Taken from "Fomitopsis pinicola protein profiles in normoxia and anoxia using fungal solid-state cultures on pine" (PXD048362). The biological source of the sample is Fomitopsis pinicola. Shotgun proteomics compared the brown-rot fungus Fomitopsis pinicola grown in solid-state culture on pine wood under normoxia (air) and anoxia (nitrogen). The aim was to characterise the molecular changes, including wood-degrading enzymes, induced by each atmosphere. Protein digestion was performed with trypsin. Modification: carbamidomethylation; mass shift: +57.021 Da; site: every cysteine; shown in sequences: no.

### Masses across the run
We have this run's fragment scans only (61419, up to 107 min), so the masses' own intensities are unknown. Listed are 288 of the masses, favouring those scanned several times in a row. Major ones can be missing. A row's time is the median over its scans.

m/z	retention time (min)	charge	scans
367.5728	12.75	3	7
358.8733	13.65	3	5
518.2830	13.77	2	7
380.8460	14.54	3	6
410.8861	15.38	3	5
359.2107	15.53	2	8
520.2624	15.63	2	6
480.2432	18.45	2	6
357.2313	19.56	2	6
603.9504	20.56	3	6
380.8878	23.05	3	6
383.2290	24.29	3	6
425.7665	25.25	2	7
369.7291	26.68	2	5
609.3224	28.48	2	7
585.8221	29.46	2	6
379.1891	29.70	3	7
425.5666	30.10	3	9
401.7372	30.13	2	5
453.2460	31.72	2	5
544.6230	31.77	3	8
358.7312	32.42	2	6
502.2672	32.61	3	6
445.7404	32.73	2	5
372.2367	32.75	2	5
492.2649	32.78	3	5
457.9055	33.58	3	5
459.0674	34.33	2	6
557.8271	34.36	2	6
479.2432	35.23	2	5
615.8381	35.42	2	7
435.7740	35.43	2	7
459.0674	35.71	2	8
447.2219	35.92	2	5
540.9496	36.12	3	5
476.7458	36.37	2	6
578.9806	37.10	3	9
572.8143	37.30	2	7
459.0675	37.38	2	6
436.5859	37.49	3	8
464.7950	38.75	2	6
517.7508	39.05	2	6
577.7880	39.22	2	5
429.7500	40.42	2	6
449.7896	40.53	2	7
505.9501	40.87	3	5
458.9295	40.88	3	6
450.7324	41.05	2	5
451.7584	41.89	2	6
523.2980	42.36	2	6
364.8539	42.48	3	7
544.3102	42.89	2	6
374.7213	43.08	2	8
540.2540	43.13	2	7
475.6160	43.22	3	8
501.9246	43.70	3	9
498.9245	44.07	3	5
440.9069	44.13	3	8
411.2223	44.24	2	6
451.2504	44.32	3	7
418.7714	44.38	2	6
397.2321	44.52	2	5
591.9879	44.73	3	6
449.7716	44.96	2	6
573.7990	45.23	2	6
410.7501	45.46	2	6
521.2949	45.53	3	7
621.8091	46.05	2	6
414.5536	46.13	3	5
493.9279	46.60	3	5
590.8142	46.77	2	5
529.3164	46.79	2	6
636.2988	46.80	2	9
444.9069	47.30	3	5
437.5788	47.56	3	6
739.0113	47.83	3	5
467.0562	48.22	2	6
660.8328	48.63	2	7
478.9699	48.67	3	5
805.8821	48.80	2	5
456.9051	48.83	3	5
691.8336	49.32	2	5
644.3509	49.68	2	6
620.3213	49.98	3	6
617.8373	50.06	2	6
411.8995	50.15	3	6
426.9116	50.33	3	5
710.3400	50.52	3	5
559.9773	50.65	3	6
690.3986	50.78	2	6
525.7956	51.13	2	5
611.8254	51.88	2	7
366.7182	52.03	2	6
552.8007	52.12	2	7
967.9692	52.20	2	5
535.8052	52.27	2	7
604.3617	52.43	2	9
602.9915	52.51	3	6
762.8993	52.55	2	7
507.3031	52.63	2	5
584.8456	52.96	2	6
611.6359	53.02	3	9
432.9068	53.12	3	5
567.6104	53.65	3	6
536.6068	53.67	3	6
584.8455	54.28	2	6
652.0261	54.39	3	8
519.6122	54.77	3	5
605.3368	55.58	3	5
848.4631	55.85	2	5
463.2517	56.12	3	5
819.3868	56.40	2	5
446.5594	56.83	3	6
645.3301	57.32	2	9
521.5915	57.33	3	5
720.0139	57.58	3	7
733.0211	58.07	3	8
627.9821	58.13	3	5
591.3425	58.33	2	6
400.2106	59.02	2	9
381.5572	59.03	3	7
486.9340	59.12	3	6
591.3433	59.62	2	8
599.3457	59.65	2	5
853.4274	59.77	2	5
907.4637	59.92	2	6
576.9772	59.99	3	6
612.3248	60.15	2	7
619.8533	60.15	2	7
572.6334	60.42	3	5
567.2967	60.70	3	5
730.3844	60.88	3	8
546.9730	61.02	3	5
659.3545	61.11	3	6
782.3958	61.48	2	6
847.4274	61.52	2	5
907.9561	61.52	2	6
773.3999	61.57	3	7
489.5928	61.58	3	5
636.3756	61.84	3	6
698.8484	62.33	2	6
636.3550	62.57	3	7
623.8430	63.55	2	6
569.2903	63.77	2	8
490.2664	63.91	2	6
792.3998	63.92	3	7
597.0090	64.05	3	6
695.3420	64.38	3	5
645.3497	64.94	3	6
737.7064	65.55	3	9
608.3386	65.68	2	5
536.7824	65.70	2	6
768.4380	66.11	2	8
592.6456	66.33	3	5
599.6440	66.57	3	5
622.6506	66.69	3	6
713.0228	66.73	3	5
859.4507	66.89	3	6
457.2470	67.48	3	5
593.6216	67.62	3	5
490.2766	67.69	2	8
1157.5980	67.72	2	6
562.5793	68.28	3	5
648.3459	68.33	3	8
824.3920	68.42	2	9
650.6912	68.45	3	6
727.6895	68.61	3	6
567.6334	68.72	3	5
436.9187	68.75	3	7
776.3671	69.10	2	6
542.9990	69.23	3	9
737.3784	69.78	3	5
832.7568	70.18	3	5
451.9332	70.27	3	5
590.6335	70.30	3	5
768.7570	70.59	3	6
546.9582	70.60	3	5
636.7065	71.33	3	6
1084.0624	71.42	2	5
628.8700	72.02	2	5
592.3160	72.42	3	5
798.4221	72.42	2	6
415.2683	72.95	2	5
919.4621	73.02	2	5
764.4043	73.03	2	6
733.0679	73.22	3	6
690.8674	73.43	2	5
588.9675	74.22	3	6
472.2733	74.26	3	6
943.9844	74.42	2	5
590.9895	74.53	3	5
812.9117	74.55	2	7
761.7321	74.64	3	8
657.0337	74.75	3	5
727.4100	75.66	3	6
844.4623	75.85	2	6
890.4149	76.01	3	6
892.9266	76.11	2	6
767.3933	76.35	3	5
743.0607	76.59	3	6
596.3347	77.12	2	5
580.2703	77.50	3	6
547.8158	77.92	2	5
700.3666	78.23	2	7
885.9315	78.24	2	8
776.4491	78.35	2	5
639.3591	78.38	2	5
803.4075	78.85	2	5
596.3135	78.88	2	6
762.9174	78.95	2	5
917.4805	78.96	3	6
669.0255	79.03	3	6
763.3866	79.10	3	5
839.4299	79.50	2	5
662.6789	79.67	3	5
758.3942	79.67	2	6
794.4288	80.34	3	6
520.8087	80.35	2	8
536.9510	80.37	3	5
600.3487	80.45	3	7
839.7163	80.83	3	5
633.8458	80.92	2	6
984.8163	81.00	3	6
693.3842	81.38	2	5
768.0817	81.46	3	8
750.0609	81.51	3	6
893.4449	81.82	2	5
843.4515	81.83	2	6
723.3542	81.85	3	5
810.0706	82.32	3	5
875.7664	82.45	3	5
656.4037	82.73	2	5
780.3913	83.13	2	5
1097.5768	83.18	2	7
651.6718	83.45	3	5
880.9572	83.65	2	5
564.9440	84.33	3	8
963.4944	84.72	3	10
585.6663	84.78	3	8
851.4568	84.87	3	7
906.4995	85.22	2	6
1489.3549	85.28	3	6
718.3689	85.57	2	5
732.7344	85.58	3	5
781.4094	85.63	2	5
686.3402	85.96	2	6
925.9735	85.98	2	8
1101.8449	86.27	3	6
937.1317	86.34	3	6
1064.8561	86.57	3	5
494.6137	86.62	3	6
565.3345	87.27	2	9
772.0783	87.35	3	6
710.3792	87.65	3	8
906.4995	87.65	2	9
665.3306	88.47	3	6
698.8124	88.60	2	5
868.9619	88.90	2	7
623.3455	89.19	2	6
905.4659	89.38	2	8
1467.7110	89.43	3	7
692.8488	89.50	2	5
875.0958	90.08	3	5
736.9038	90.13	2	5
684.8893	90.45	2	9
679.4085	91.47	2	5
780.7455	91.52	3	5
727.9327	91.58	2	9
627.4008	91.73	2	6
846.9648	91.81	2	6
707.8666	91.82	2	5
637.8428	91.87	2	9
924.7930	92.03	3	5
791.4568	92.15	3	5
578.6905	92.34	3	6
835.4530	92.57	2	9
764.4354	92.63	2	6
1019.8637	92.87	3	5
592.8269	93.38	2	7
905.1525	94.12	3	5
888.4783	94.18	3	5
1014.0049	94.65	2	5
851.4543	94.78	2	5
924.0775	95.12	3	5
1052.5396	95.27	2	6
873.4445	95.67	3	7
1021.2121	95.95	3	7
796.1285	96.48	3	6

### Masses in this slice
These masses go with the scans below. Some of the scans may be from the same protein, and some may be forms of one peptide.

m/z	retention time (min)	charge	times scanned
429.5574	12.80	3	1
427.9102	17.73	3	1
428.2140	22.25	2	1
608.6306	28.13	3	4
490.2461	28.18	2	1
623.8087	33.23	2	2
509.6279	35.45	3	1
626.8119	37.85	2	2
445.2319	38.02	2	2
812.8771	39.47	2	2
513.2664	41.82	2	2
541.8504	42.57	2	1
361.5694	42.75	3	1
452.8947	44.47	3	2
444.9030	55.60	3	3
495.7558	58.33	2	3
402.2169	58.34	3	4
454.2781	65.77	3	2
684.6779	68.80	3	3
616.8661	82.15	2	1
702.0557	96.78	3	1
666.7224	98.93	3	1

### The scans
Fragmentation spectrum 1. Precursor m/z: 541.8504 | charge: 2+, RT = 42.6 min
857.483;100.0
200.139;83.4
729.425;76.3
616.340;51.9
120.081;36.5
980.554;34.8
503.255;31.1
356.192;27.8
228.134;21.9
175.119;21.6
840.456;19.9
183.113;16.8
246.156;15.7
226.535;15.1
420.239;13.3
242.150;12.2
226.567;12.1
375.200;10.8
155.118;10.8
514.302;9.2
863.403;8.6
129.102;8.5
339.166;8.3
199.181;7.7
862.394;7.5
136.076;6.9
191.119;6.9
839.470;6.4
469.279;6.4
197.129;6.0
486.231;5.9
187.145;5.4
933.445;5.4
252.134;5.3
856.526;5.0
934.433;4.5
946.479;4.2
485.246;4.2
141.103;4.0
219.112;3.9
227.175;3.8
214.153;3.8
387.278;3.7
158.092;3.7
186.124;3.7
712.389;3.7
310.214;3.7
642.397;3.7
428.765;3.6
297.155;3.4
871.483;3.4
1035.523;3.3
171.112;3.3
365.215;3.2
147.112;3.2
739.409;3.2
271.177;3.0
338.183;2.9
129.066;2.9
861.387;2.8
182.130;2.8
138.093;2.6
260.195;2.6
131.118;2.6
Candidate: LLTLKPLER
Confidence in the match: probable
Source protein: arginine--tRNA ligase (FOMPIDRAFT_1119011, S8FVF7, Fomitopsis schrenkii)
Fragment assignments:
- y1, 175.119
- y4, 514.302
- y5, 642.397
- y7, 856.526
- y7^2+, 428.765
- b2, 227.175
- y1-NH3, 158.092
- b3-H2O, 310.214
- a2, 199.181
Looks chimeric with: NLQLIQEAR/2 at m/z 542.81, with b2 228.134, y2 246.156, b3 356.192, y3 375.200, b4 469.279, y4 503.255, y5 616.340, y6 729.425, y7 857.483

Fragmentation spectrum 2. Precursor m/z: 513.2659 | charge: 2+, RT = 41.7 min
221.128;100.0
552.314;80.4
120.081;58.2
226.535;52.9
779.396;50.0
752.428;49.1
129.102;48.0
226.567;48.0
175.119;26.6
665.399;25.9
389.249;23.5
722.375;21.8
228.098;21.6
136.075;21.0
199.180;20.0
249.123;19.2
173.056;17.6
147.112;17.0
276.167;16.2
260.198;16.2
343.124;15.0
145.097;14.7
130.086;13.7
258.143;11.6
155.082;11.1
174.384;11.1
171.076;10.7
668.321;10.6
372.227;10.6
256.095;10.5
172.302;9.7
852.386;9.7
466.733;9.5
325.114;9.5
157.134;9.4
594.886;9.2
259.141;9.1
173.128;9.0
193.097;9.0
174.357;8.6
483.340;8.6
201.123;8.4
Candidate: DGTSIYLTR
Confidence in the match: secure
Source protein: arginine--tRNA ligase (FOMPIDRAFT_1119011, S8FVF7, Fomitopsis schrenkii)
Fragment assignments:
- y1, 175.119
- y2, 276.167
- y3, 389.249
- y4, 552.314
- y5, 665.399
- y6, 752.428
- b2, 173.056
- y2-NH3, 259.141
- y3-NH3, 372.227
- b3-H2O, 256.095
- b4-H2O, 343.124
- imm. Y, 136.075

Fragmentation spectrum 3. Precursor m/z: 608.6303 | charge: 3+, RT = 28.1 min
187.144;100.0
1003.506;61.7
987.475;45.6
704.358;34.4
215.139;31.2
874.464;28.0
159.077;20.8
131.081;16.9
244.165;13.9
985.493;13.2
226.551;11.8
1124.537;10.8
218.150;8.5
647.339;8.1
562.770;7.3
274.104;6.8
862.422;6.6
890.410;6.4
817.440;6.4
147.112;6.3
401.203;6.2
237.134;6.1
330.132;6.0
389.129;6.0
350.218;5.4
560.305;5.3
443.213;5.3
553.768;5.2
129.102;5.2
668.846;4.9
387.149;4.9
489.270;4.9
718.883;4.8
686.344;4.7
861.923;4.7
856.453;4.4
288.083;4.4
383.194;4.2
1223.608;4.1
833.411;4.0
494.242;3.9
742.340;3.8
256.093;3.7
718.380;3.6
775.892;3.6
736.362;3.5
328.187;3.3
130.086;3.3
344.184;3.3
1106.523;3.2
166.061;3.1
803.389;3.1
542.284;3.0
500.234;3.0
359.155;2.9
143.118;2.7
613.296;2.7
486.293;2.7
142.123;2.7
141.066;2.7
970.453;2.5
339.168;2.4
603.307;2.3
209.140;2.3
Candidate: TGDDVIVHPSVNNEEAK
Confidence in the match: secure
Source protein: Thioredoxin domain-containing protein (FOMPIDRAFT_1025585, S8DRG3, Fomitopsis schrenkii)
Fragment assignments:
- y1, 147.112
- y2, 218.150
- y7, 803.389
- y8, 890.410
- y9, 987.475
- y9^2+, 494.242
- y10, 1124.537
- y10^2+, 562.770
- y11, 1223.608
- y12^2+, 668.846
- y13^2+, 718.380
- y14^2+, 775.892
- y15^2+, 833.411
- y16^2+, 861.923
- b2, 159.077
- b3, 274.104
- b4, 389.129
- y1-H2O, 129.102
- y1-NH3, 130.086
- y9-NH3, 970.453
- y10-H2O, 1106.523
- y10-H2O^2+, 553.768
- y11-H2O^2+, 603.307
- b2-H2O, 141.066
- b3-H2O, 256.093
- a2, 131.081
- internal-GDD, 288.083
- internal-DVI, 328.187
- internal-DDV, 330.132
- internal-IVH, 350.218
- internal-GDDV, 387.149
- internal-DDVI, 443.213
- y13^2+ isotope, 718.883
- y16^2+ isotope, 862.422
Looks chimeric with: TIEGLGSASGTPK/2 at m/z 609.32, with b2 215.139, y2 244.165, b3 344.184, b4 401.203, y5 489.270, y6 560.305, y7 647.339, y8 704.358, y9 817.440, y10 874.464, y11 1003.506

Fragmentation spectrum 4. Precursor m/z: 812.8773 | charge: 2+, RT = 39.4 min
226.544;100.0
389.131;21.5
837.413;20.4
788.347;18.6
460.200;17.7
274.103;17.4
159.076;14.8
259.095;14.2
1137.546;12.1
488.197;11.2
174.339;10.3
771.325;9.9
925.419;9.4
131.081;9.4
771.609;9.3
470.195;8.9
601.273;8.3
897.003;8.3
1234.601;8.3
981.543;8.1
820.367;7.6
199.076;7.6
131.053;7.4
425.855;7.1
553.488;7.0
Against scan 3, this peptide measures about 199.13 Da lighter. The peaks in common include that scan's b2, b3 and b4. Shifted by that mass: that scan's y9 to 788.347 (y7 here), y10 to 925.419 (y8 here).
Candidate: TGDDVIVHPSVNNEE
Confidence in the match: secure
Source protein: Thioredoxin domain-containing protein (FOMPIDRAFT_1025585, S8DRG3, Fomitopsis schrenkii)
Fragment assignments:
- y7, 788.347
- y8, 925.419
- y10, 1137.546
- b2, 159.076
- b3, 274.103
- b4, 389.131
- b5, 488.197
- b6, 601.273
- b8, 837.413
- b12, 1234.601
- y2-H2O, 259.095
- y7-NH3, 771.325
- b5-H2O, 470.195
- a2, 131.081
- a5, 460.200

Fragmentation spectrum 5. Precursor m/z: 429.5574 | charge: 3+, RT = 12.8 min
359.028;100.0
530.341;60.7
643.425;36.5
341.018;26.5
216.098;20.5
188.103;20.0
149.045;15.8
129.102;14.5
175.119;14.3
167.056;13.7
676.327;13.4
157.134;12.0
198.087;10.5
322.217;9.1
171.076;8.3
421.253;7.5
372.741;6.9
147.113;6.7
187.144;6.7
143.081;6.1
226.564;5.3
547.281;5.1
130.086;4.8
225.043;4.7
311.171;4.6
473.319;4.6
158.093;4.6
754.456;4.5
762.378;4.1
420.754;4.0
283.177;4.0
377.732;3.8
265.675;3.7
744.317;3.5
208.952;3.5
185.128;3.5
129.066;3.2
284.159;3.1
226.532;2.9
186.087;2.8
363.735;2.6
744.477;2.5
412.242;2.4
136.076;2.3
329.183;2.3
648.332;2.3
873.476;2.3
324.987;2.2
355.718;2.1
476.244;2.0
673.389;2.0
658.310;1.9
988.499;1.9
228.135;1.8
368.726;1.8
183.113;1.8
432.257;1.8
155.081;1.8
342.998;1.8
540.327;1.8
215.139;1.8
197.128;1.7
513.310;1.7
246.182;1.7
Candidate: INADAEKDPSVK
Confidence in the match: probable
Source protein: arginine--tRNA ligase (FOMPIDRAFT_1119011, S8FVF7, Fomitopsis schrenkii)
Fragment assignments:
- y1, 147.113
- y2, 246.182
- y6, 673.389
- y8, 873.476
- y9, 988.499
- b2, 228.135
- y1-H2O, 129.102
- y1-NH3, 130.086
Looks chimeric with: NTIGGLKR/2 at m/z 429.76, with y1 175.119, b2 216.098, b3 329.183, y4 473.319, y5 530.341, y6 643.425, y7 744.477

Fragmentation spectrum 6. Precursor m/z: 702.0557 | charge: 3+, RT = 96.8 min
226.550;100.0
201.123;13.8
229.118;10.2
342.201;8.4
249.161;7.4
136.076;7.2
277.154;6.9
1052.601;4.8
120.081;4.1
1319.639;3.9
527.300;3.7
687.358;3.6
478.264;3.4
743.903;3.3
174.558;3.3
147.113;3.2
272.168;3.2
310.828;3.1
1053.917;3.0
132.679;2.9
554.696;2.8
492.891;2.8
Candidate: DIIYLLGTYPHVVQMTLK
Confidence in the match: probable
Source protein: arginine--tRNA ligase (FOMPIDRAFT_1119011, S8FVF7, Fomitopsis schrenkii)
Fragment assignments:
- y1, 147.113
- y9, 1052.601
- y12^2+, 687.358
- y13^2+, 743.903
- b2, 229.118
- b3, 342.201
- a2, 201.123
- imm. Y, 136.076

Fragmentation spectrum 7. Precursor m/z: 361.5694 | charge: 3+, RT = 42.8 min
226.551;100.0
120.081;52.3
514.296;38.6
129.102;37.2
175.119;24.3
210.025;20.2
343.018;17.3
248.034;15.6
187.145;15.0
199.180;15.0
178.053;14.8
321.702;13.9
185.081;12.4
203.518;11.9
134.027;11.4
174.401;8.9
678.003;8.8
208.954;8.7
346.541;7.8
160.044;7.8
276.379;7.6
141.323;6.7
Candidate: LLTLKPLER
Confidence in the match: probable
Source protein: arginine--tRNA ligase (FOMPIDRAFT_1119011, S8FVF7, Fomitopsis schrenkii)
Fragment assignments:
- y1, 175.119
- y4, 514.296
- y5^2+, 321.702
- a2, 199.180

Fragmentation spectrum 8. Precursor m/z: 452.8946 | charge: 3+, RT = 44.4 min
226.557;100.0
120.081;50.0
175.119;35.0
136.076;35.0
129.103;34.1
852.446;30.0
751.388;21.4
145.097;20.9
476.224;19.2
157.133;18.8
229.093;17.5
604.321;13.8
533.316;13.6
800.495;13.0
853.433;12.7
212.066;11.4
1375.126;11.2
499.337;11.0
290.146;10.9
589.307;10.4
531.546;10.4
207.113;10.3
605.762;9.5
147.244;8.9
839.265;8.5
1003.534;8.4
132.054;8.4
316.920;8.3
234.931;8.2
Candidate: INNYTFKWDR
Confidence in the match: secure
Source protein: arginine--tRNA ligase (FOMPIDRAFT_1119011, S8FVF7, Fomitopsis schrenkii)
Fragment assignments:
- y1, 175.119
- y2, 290.146
- y3, 476.224
- y4, 604.321
- y5, 751.388
- imm. F, 120.081
- imm. Y, 136.076

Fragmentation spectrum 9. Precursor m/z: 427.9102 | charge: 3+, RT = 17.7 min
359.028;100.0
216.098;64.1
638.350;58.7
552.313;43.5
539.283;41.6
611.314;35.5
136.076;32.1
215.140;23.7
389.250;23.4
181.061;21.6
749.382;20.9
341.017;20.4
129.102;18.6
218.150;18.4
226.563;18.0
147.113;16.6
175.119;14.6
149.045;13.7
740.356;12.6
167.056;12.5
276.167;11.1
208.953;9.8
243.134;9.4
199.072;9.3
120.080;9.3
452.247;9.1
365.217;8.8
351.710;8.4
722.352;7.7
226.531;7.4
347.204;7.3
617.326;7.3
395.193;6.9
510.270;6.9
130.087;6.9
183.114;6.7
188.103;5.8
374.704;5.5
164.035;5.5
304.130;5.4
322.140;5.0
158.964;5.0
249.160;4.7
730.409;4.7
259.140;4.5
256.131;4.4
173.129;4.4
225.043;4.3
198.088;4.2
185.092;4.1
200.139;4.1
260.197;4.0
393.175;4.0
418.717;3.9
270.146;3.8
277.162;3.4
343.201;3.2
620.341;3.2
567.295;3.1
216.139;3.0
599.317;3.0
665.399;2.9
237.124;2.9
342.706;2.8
Relative to scan 2, this peptide measures about 256.19 Da heavier. The peaks in common include that scan's y1, y2, y3, y4 and y5.
Candidate: KKDGTSIYLTR
Confidence in the match: secure
Source protein: arginine--tRNA ligase (FOMPIDRAFT_1119011, S8FVF7, Fomitopsis schrenkii)
Fragment assignments:
- y1, 175.119
- y2, 276.167
- y3, 389.250
- y4, 552.313
- y5, 665.399
- b2^2+, 129.102
- b6, 617.326
- b7, 730.409
- y2-NH3, 259.140
- b6-H2O, 599.317
- imm. Y, 136.076

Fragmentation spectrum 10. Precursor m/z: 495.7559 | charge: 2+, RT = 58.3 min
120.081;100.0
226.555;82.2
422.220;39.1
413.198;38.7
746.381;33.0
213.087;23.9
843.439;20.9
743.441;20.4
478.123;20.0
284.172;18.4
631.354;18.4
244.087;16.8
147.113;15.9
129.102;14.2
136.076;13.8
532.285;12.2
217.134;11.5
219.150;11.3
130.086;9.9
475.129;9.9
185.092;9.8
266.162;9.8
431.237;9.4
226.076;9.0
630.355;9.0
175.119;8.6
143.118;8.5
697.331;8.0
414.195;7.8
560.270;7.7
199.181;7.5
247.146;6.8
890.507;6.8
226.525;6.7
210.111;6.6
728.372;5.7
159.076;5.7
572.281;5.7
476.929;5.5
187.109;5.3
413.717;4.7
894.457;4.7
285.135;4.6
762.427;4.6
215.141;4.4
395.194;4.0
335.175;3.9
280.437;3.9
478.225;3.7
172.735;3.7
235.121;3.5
Candidate: FPDVTFHK
Confidence in the match: secure
Source protein: Thioredoxin domain-containing protein (FOMPIDRAFT_1025585, S8DRG3, Fomitopsis schrenkii)
Fragment assignments:
- y1, 147.113
- y2, 284.172
- y3, 431.237
- y4, 532.285
- y5, 631.354
- y6, 746.381
- y7, 843.439
- y7^2+, 422.220
- b5, 560.270
- y1-H2O, 129.102
- y1-NH3, 130.086
- y2-H2O, 266.162
- y6-H2O, 728.372
- a2, 217.134
- internal-PD-CO, 185.092
- internal-PD, 213.087
- internal-FH, 285.135
- internal-PDVTFH, 697.331
- imm. F, 120.081

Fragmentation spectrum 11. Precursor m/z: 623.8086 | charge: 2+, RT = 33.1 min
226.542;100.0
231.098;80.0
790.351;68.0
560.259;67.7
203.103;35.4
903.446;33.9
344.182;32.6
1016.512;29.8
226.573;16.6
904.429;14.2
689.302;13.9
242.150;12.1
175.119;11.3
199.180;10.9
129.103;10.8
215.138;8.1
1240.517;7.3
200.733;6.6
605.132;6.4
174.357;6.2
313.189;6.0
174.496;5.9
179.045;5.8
Candidate: TELLTEPQCR
Confidence in the match: secure
Source protein: arginine--tRNA ligase (FOMPIDRAFT_1119011, S8FVF7, Fomitopsis schrenkii)
Fragment assignments:
- y1, 175.119
- y4, 560.259
- y5, 689.302
- y6, 790.351
- y7, 903.446
- y8, 1016.512
- b2, 231.098
- b3, 344.182
- a2, 203.103
- internal-LT, 215.138

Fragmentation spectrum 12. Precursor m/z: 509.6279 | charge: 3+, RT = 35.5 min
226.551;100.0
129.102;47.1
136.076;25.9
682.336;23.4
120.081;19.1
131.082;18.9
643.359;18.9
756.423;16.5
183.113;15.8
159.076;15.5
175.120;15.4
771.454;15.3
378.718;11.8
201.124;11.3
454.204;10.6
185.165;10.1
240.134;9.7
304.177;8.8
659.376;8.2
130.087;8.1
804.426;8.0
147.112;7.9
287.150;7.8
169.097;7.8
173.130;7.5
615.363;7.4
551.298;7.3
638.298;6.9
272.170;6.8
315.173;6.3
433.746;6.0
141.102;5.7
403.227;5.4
Candidate: FRLPEKPAELAQK
Confidence in the match: probable
Source protein: arginine--tRNA ligase (FOMPIDRAFT_1119011, S8FVF7, Fomitopsis schrenkii)
Fragment assignments:
- y1, 147.112
- y6, 659.376
- y7, 756.423
- y7^2+, 378.718
- b2, 304.177
- b5, 643.359
- b6, 771.454
- y1-H2O, 129.102
- y1-NH3, 130.087
- b2-NH3, 287.150
- a5, 615.363
- imm. F, 120.081

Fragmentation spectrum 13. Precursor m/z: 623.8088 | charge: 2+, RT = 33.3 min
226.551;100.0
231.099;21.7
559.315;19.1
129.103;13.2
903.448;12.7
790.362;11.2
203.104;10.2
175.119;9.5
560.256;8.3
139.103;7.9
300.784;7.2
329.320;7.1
Same precursor as scan 11 and at about the same time. The peaks in common include scan 11's b2, y1, y4, y6 and y7.
Candidate: TELLTEPQCR
Confidence in the match: secure
Source protein: arginine--tRNA ligase (FOMPIDRAFT_1119011, S8FVF7, Fomitopsis schrenkii)
Fragment assignments:
- y1, 175.119
- y4, 560.256
- y6, 790.362
- y7, 903.448
- b2, 231.099
- a2, 203.104

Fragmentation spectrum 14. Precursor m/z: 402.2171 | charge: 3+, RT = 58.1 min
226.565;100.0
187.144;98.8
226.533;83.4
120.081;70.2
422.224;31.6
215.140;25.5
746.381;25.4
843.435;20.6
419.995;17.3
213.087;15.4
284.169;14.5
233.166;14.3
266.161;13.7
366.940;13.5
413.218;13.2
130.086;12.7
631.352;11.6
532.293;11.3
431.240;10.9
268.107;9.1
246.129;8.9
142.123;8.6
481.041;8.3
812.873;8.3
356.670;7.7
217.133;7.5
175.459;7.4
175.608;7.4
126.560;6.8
Against scan 10, the neutral mass is about 214.13 Da heavier. The peaks in common include that scan's y2, y3, y4, y5, y6, y7 and y7^2+.
Candidate: TLFPDVTFHK
Confidence in the match: secure
Source protein: Thioredoxin domain-containing protein (FOMPIDRAFT_1025585, S8DRG3, Fomitopsis schrenkii)
Fragment assignments:
- y2, 284.169
- y3, 431.240
- y4, 532.293
- y5, 631.352
- y6, 746.381
- y7, 843.435
- y7^2+, 422.224
- b2, 215.140
- y1-NH3, 130.086
- y2-H2O, 266.161
- y7-H2O^2+, 413.218
- a2, 187.144
- internal-PD, 213.087
- imm. F, 120.081

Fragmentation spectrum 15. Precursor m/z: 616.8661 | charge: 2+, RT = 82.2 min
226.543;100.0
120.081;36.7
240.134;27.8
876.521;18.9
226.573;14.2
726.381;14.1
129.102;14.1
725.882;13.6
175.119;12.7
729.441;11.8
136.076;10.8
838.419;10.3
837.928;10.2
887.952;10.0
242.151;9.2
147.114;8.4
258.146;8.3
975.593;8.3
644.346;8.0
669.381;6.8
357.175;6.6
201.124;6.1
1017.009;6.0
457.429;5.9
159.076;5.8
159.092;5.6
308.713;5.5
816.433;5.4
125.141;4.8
Candidate: GTVVFLDQIIK
Confidence in the match: secure
Source protein: arginine--tRNA ligase (FOMPIDRAFT_1119011, S8FVF7, Fomitopsis schrenkii)
Fragment assignments:
- y1, 147.114
- y6, 729.441
- y7, 876.521
- y8, 975.593
- b2, 159.076
- b3, 258.146
- y1-H2O, 129.102
- b3-H2O, 240.134
- imm. F, 120.081

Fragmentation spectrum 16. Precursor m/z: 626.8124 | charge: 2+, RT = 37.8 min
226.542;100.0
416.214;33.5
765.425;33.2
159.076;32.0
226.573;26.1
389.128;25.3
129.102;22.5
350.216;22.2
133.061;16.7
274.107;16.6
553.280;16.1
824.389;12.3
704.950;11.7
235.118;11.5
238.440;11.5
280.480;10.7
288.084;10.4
Relative to scan 4, this peptide measures about 372.13 Da lighter. The peaks in common include scan 4's b2, b3 and b4. Moved by the same mass: that scan's y7 to 416.214 (y4 here), y10 to 765.425 (y7 here).
Candidate: TGDDVIVHPSVN
Confidence in the match: secure
Source protein: Thioredoxin domain-containing protein (FOMPIDRAFT_1025585, S8DRG3, Fomitopsis schrenkii)
Fragment assignments:
- y1, 133.061
- y4, 416.214
- y7, 765.425
- b2, 159.076
- b3, 274.107
- b4, 389.128
- internal-HP, 235.118
- internal-GDD, 288.084
- internal-IVH, 350.216

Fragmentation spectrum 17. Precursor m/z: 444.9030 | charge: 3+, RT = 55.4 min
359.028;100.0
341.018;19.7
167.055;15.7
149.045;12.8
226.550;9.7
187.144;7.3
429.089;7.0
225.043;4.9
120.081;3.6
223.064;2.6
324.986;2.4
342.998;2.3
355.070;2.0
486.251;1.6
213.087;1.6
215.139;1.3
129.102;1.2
Candidate: TLFPDVTFHKQ
Confidence in the match: uncertain
Source protein: Thioredoxin domain-containing protein (FOMPIDRAFT_1025585, S8DRG3, Fomitopsis schrenkii), if the peptide is right
Fragment assignments:
- y8^2+, 486.251
- b2, 215.139
- a2, 187.144
- imm. F, 120.081

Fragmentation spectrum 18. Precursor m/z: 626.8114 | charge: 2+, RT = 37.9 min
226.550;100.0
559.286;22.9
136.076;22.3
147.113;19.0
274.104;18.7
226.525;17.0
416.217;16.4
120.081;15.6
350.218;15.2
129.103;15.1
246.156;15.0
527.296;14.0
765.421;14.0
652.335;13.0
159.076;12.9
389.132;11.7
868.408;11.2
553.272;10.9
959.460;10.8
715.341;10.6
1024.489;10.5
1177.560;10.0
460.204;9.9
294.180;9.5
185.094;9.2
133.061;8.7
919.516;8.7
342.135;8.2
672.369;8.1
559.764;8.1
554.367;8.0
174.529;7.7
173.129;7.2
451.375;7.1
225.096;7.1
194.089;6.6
Same precursor as scan 16 and at about the same time. The peaks in common include scan 16's b2, b3, b4, y1, y4 and y7.
Candidate: TGDDVIVHPSVN
Confidence in the match: secure
Source protein: Thioredoxin domain-containing protein (FOMPIDRAFT_1025585, S8DRG3, Fomitopsis schrenkii)
Fragment assignments:
- y1, 133.061
- y4, 416.217
- y5, 553.272
- y6, 652.335
- y7, 765.421
- b2, 159.076
- b3, 274.104
- b4, 389.132
- internal-IVH, 350.218

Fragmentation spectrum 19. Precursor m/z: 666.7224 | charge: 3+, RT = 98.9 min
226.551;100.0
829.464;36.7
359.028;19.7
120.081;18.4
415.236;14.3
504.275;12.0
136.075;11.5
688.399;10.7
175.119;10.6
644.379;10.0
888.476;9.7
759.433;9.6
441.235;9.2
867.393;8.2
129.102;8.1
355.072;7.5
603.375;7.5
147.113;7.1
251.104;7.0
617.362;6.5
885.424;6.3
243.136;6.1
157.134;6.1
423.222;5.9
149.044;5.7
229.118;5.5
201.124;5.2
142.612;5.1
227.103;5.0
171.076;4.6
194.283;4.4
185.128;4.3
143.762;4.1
Candidate: IAIAQFLVEALPELTIEK
Confidence in the match: probable
Source protein: arginine--tRNA ligase (FOMPIDRAFT_1119011, S8FVF7, Fomitopsis schrenkii)
Fragment assignments:
- y1, 147.113
- y5, 603.375
- y7, 829.464
- y7^2+, 415.236
- b2, 185.128
- b6, 644.379
- y1-H2O, 129.102
- a2, 157.134
- internal-PELT, 441.235
- imm. F, 120.081

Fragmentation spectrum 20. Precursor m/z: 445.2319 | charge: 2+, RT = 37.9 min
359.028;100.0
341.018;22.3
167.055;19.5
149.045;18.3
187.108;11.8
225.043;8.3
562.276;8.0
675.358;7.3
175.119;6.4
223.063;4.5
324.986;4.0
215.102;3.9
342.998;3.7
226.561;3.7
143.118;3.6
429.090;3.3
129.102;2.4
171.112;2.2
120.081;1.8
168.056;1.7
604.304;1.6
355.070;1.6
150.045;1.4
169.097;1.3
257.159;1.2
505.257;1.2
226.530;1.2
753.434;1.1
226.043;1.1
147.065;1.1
Candidate: DVLGQAMR
Confidence in the match: secure
Source protein: arginine--tRNA ligase (FOMPIDRAFT_1119011, S8FVF7, Fomitopsis schrenkii)
Fragment assignments:
- y1, 175.119
- y4, 505.257
- y5, 562.276
- y6, 675.358
- b2, 215.102
- a2, 187.108

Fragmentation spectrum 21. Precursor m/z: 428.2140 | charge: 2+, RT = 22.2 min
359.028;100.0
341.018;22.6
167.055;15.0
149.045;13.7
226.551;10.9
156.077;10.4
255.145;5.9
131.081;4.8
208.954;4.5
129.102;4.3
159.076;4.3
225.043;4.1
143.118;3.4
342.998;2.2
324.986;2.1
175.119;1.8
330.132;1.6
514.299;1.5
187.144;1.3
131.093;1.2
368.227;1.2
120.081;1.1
Against scan 18, the neutral mass is about 397.19 Da lighter. Shared peaks include that scan's b2. Moved by the same mass: that scan's y5 to 156.077 (y1 here), y6 to 255.145 (y2 here), y7 to 368.227 (y3 here).
Candidate: TGDDVIVH
Confidence in the match: uncertain
Source protein: Thioredoxin domain-containing protein (FOMPIDRAFT_1025585, S8DRG3, Fomitopsis schrenkii), if the peptide is right
Fragment assignments:
- y1, 156.077
- y2, 255.145
- y3, 368.227
- b2, 159.076
- a2, 131.081

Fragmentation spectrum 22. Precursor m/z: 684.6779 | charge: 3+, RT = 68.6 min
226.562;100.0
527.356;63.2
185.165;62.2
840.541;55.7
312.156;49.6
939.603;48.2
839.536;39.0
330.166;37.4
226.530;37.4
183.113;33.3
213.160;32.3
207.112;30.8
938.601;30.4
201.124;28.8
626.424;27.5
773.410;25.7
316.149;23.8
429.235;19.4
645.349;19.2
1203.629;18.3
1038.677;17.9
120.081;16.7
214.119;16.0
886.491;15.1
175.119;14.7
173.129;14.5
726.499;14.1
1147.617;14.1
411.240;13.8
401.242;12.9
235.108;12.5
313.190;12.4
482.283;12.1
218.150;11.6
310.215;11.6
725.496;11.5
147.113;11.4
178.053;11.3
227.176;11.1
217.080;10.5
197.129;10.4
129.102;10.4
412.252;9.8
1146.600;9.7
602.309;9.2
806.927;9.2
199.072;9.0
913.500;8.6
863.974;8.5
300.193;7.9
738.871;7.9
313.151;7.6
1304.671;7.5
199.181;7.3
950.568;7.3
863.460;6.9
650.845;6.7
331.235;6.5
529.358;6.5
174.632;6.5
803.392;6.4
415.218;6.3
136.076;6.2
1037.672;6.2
Candidate: VLSFEGDTGPYLQYAHVR
Confidence in the match: secure
Source protein: arginine--tRNA ligase (FOMPIDRAFT_1119011, S8FVF7, Fomitopsis schrenkii)
Fragment assignments:
- y1, 175.119
- y3, 411.240
- y4, 482.283
- y5, 645.349
- y6, 773.410
- y7, 886.491
- y9, 1146.600
- y10, 1203.629
- y10^2+, 602.309
- y11, 1304.671
- y13^2+, 738.871
- y14^2+, 803.392
- b2, 213.160
- b3, 300.193
- a2, 185.165
- imm. F, 120.081
- imm. Y, 136.076
Looks chimeric with: LSEVVNVVPVIAK/2 at m/z 683.92, with y1 147.113, b2 201.124, y2 218.150, b3 330.166, y3 331.235, b4 429.235, y5 527.356, y6 626.424, y7 725.496, y8 839.536, y9 938.601, y10 1037.672

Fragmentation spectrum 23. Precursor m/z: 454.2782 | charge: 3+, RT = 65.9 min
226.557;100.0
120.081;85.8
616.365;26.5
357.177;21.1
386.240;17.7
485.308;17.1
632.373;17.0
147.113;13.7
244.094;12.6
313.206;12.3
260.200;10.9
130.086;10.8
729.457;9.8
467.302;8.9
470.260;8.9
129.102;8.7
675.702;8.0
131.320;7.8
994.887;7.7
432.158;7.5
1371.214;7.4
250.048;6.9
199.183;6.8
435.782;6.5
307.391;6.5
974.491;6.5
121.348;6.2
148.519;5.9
Relative to scan 15, the neutral mass is about 128.10 Da heavier. Recurring here: that scan's y1 and y6. Moved by the same mass: that scan's b3 to 386.240 (b4 here).
Candidate: KGTVVFLDQIIK
Confidence in the match: secure
Source protein: arginine--tRNA ligase (FOMPIDRAFT_1119011, S8FVF7, Fomitopsis schrenkii)
Fragment assignments:
- y1, 147.113
- y2, 260.200
- y5, 616.365
- y6, 729.457
- b4, 386.240
- b5, 485.308
- b6, 632.373
- y1-H2O, 129.102
- y1-NH3, 130.086
- b5-H2O, 467.302
- internal-DQ, 244.094
- internal-LDQ, 357.177
- internal-LDQI, 470.260
- imm. F, 120.081

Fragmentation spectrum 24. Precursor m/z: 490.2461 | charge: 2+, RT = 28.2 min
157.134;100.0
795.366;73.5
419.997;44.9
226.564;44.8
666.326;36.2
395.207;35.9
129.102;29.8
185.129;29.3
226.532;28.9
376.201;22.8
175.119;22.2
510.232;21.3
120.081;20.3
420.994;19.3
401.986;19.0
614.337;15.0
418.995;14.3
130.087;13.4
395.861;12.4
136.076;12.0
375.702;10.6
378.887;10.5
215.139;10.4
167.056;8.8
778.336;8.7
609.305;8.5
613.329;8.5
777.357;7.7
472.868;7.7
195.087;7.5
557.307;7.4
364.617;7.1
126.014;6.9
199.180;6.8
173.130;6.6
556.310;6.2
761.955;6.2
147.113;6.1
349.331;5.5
Candidate: AIEGVDYGR
Confidence in the match: secure
Source protein: arginine--tRNA ligase (FOMPIDRAFT_1119011, S8FVF7, Fomitopsis schrenkii)
Fragment assignments:
- y1, 175.119
- y3, 395.207
- y4, 510.232
- y5, 609.305
- y6, 666.326
- y7, 795.366
- b2, 185.129
- y7-H2O, 777.357
- y7-NH3, 778.336
- a2, 157.134
- imm. Y, 136.076

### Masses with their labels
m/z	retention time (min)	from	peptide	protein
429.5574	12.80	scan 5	INADAEKDPSVK	arginine--tRNA ligase (S8FVF7)
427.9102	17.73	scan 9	KKDGTSIYLTR	arginine--tRNA ligase (S8FVF7)
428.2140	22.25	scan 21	TGDDVIVH (uncertain)	Thioredoxin domain-containing protein (S8DRG3), if the peptide is right
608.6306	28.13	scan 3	TGDDVIVHPSVNNEEAK	Thioredoxin domain-containing protein (S8DRG3)
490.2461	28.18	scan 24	AIEGVDYGR	arginine--tRNA ligase (S8FVF7)
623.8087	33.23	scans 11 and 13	TELLTEPQCR	arginine--tRNA ligase (S8FVF7)
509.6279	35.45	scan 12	FRLPEKPAELAQK	arginine--tRNA ligase (S8FVF7)
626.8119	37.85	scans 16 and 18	TGDDVIVHPSVN	Thioredoxin domain-containing protein (S8DRG3)
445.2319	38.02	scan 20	DVLGQAMR	arginine--tRNA ligase (S8FVF7)
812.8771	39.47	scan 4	TGDDVIVHPSVNNEE	Thioredoxin domain-containing protein (S8DRG3)
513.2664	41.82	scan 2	DGTSIYLTR	arginine--tRNA ligase (S8FVF7)
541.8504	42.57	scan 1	LLTLKPLER	arginine--tRNA ligase (S8FVF7)
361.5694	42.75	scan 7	LLTLKPLER	arginine--tRNA ligase (S8FVF7)
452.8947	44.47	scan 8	INNYTFKWDR	arginine--tRNA ligase (S8FVF7)
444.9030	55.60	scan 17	TLFPDVTFHKQ (uncertain)	Thioredoxin domain-containing protein (S8DRG3), if the peptide is right
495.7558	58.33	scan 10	FPDVTFHK	Thioredoxin domain-containing protein (S8DRG3)
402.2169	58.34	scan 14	TLFPDVTFHK	Thioredoxin domain-containing protein (S8DRG3)
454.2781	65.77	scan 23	KGTVVFLDQIIK	arginine--tRNA ligase (S8FVF7)
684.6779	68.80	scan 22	VLSFEGDTGPYLQYAHVR	arginine--tRNA ligase (S8FVF7)
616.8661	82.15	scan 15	GTVVFLDQIIK	arginine--tRNA ligase (S8FVF7)
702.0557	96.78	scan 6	DIIYLLGTYPHVVQMTLK	arginine--tRNA ligase (S8FVF7)
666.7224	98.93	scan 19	IAIAQFLVEALPELTIEK	arginine--tRNA ligase (S8FVF7)

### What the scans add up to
- Scans 1, 2, 5, 6, 7, 8, 9, 11, 12, 13, 15, 19, 20, 22, 23 and 24: 14 peptides of arginine--tRNA ligase (FOMPIDRAFT_1119011, S8FVF7, Fomitopsis schrenkii). These scans cover residues 44-70, 81-93, 238-249, 342-352, 414-425, 470-497, 519-546 and 594-610 of its 611 residues.
- Scans 3, 4, 10, 14, 16 and 18: 5 peptides of Thioredoxin domain-containing protein (FOMPIDRAFT_1025585, S8DRG3, Fomitopsis schrenkii). These scans cover residues 187-213 of its 224 residues. Scans 17 and 21 may belong here too.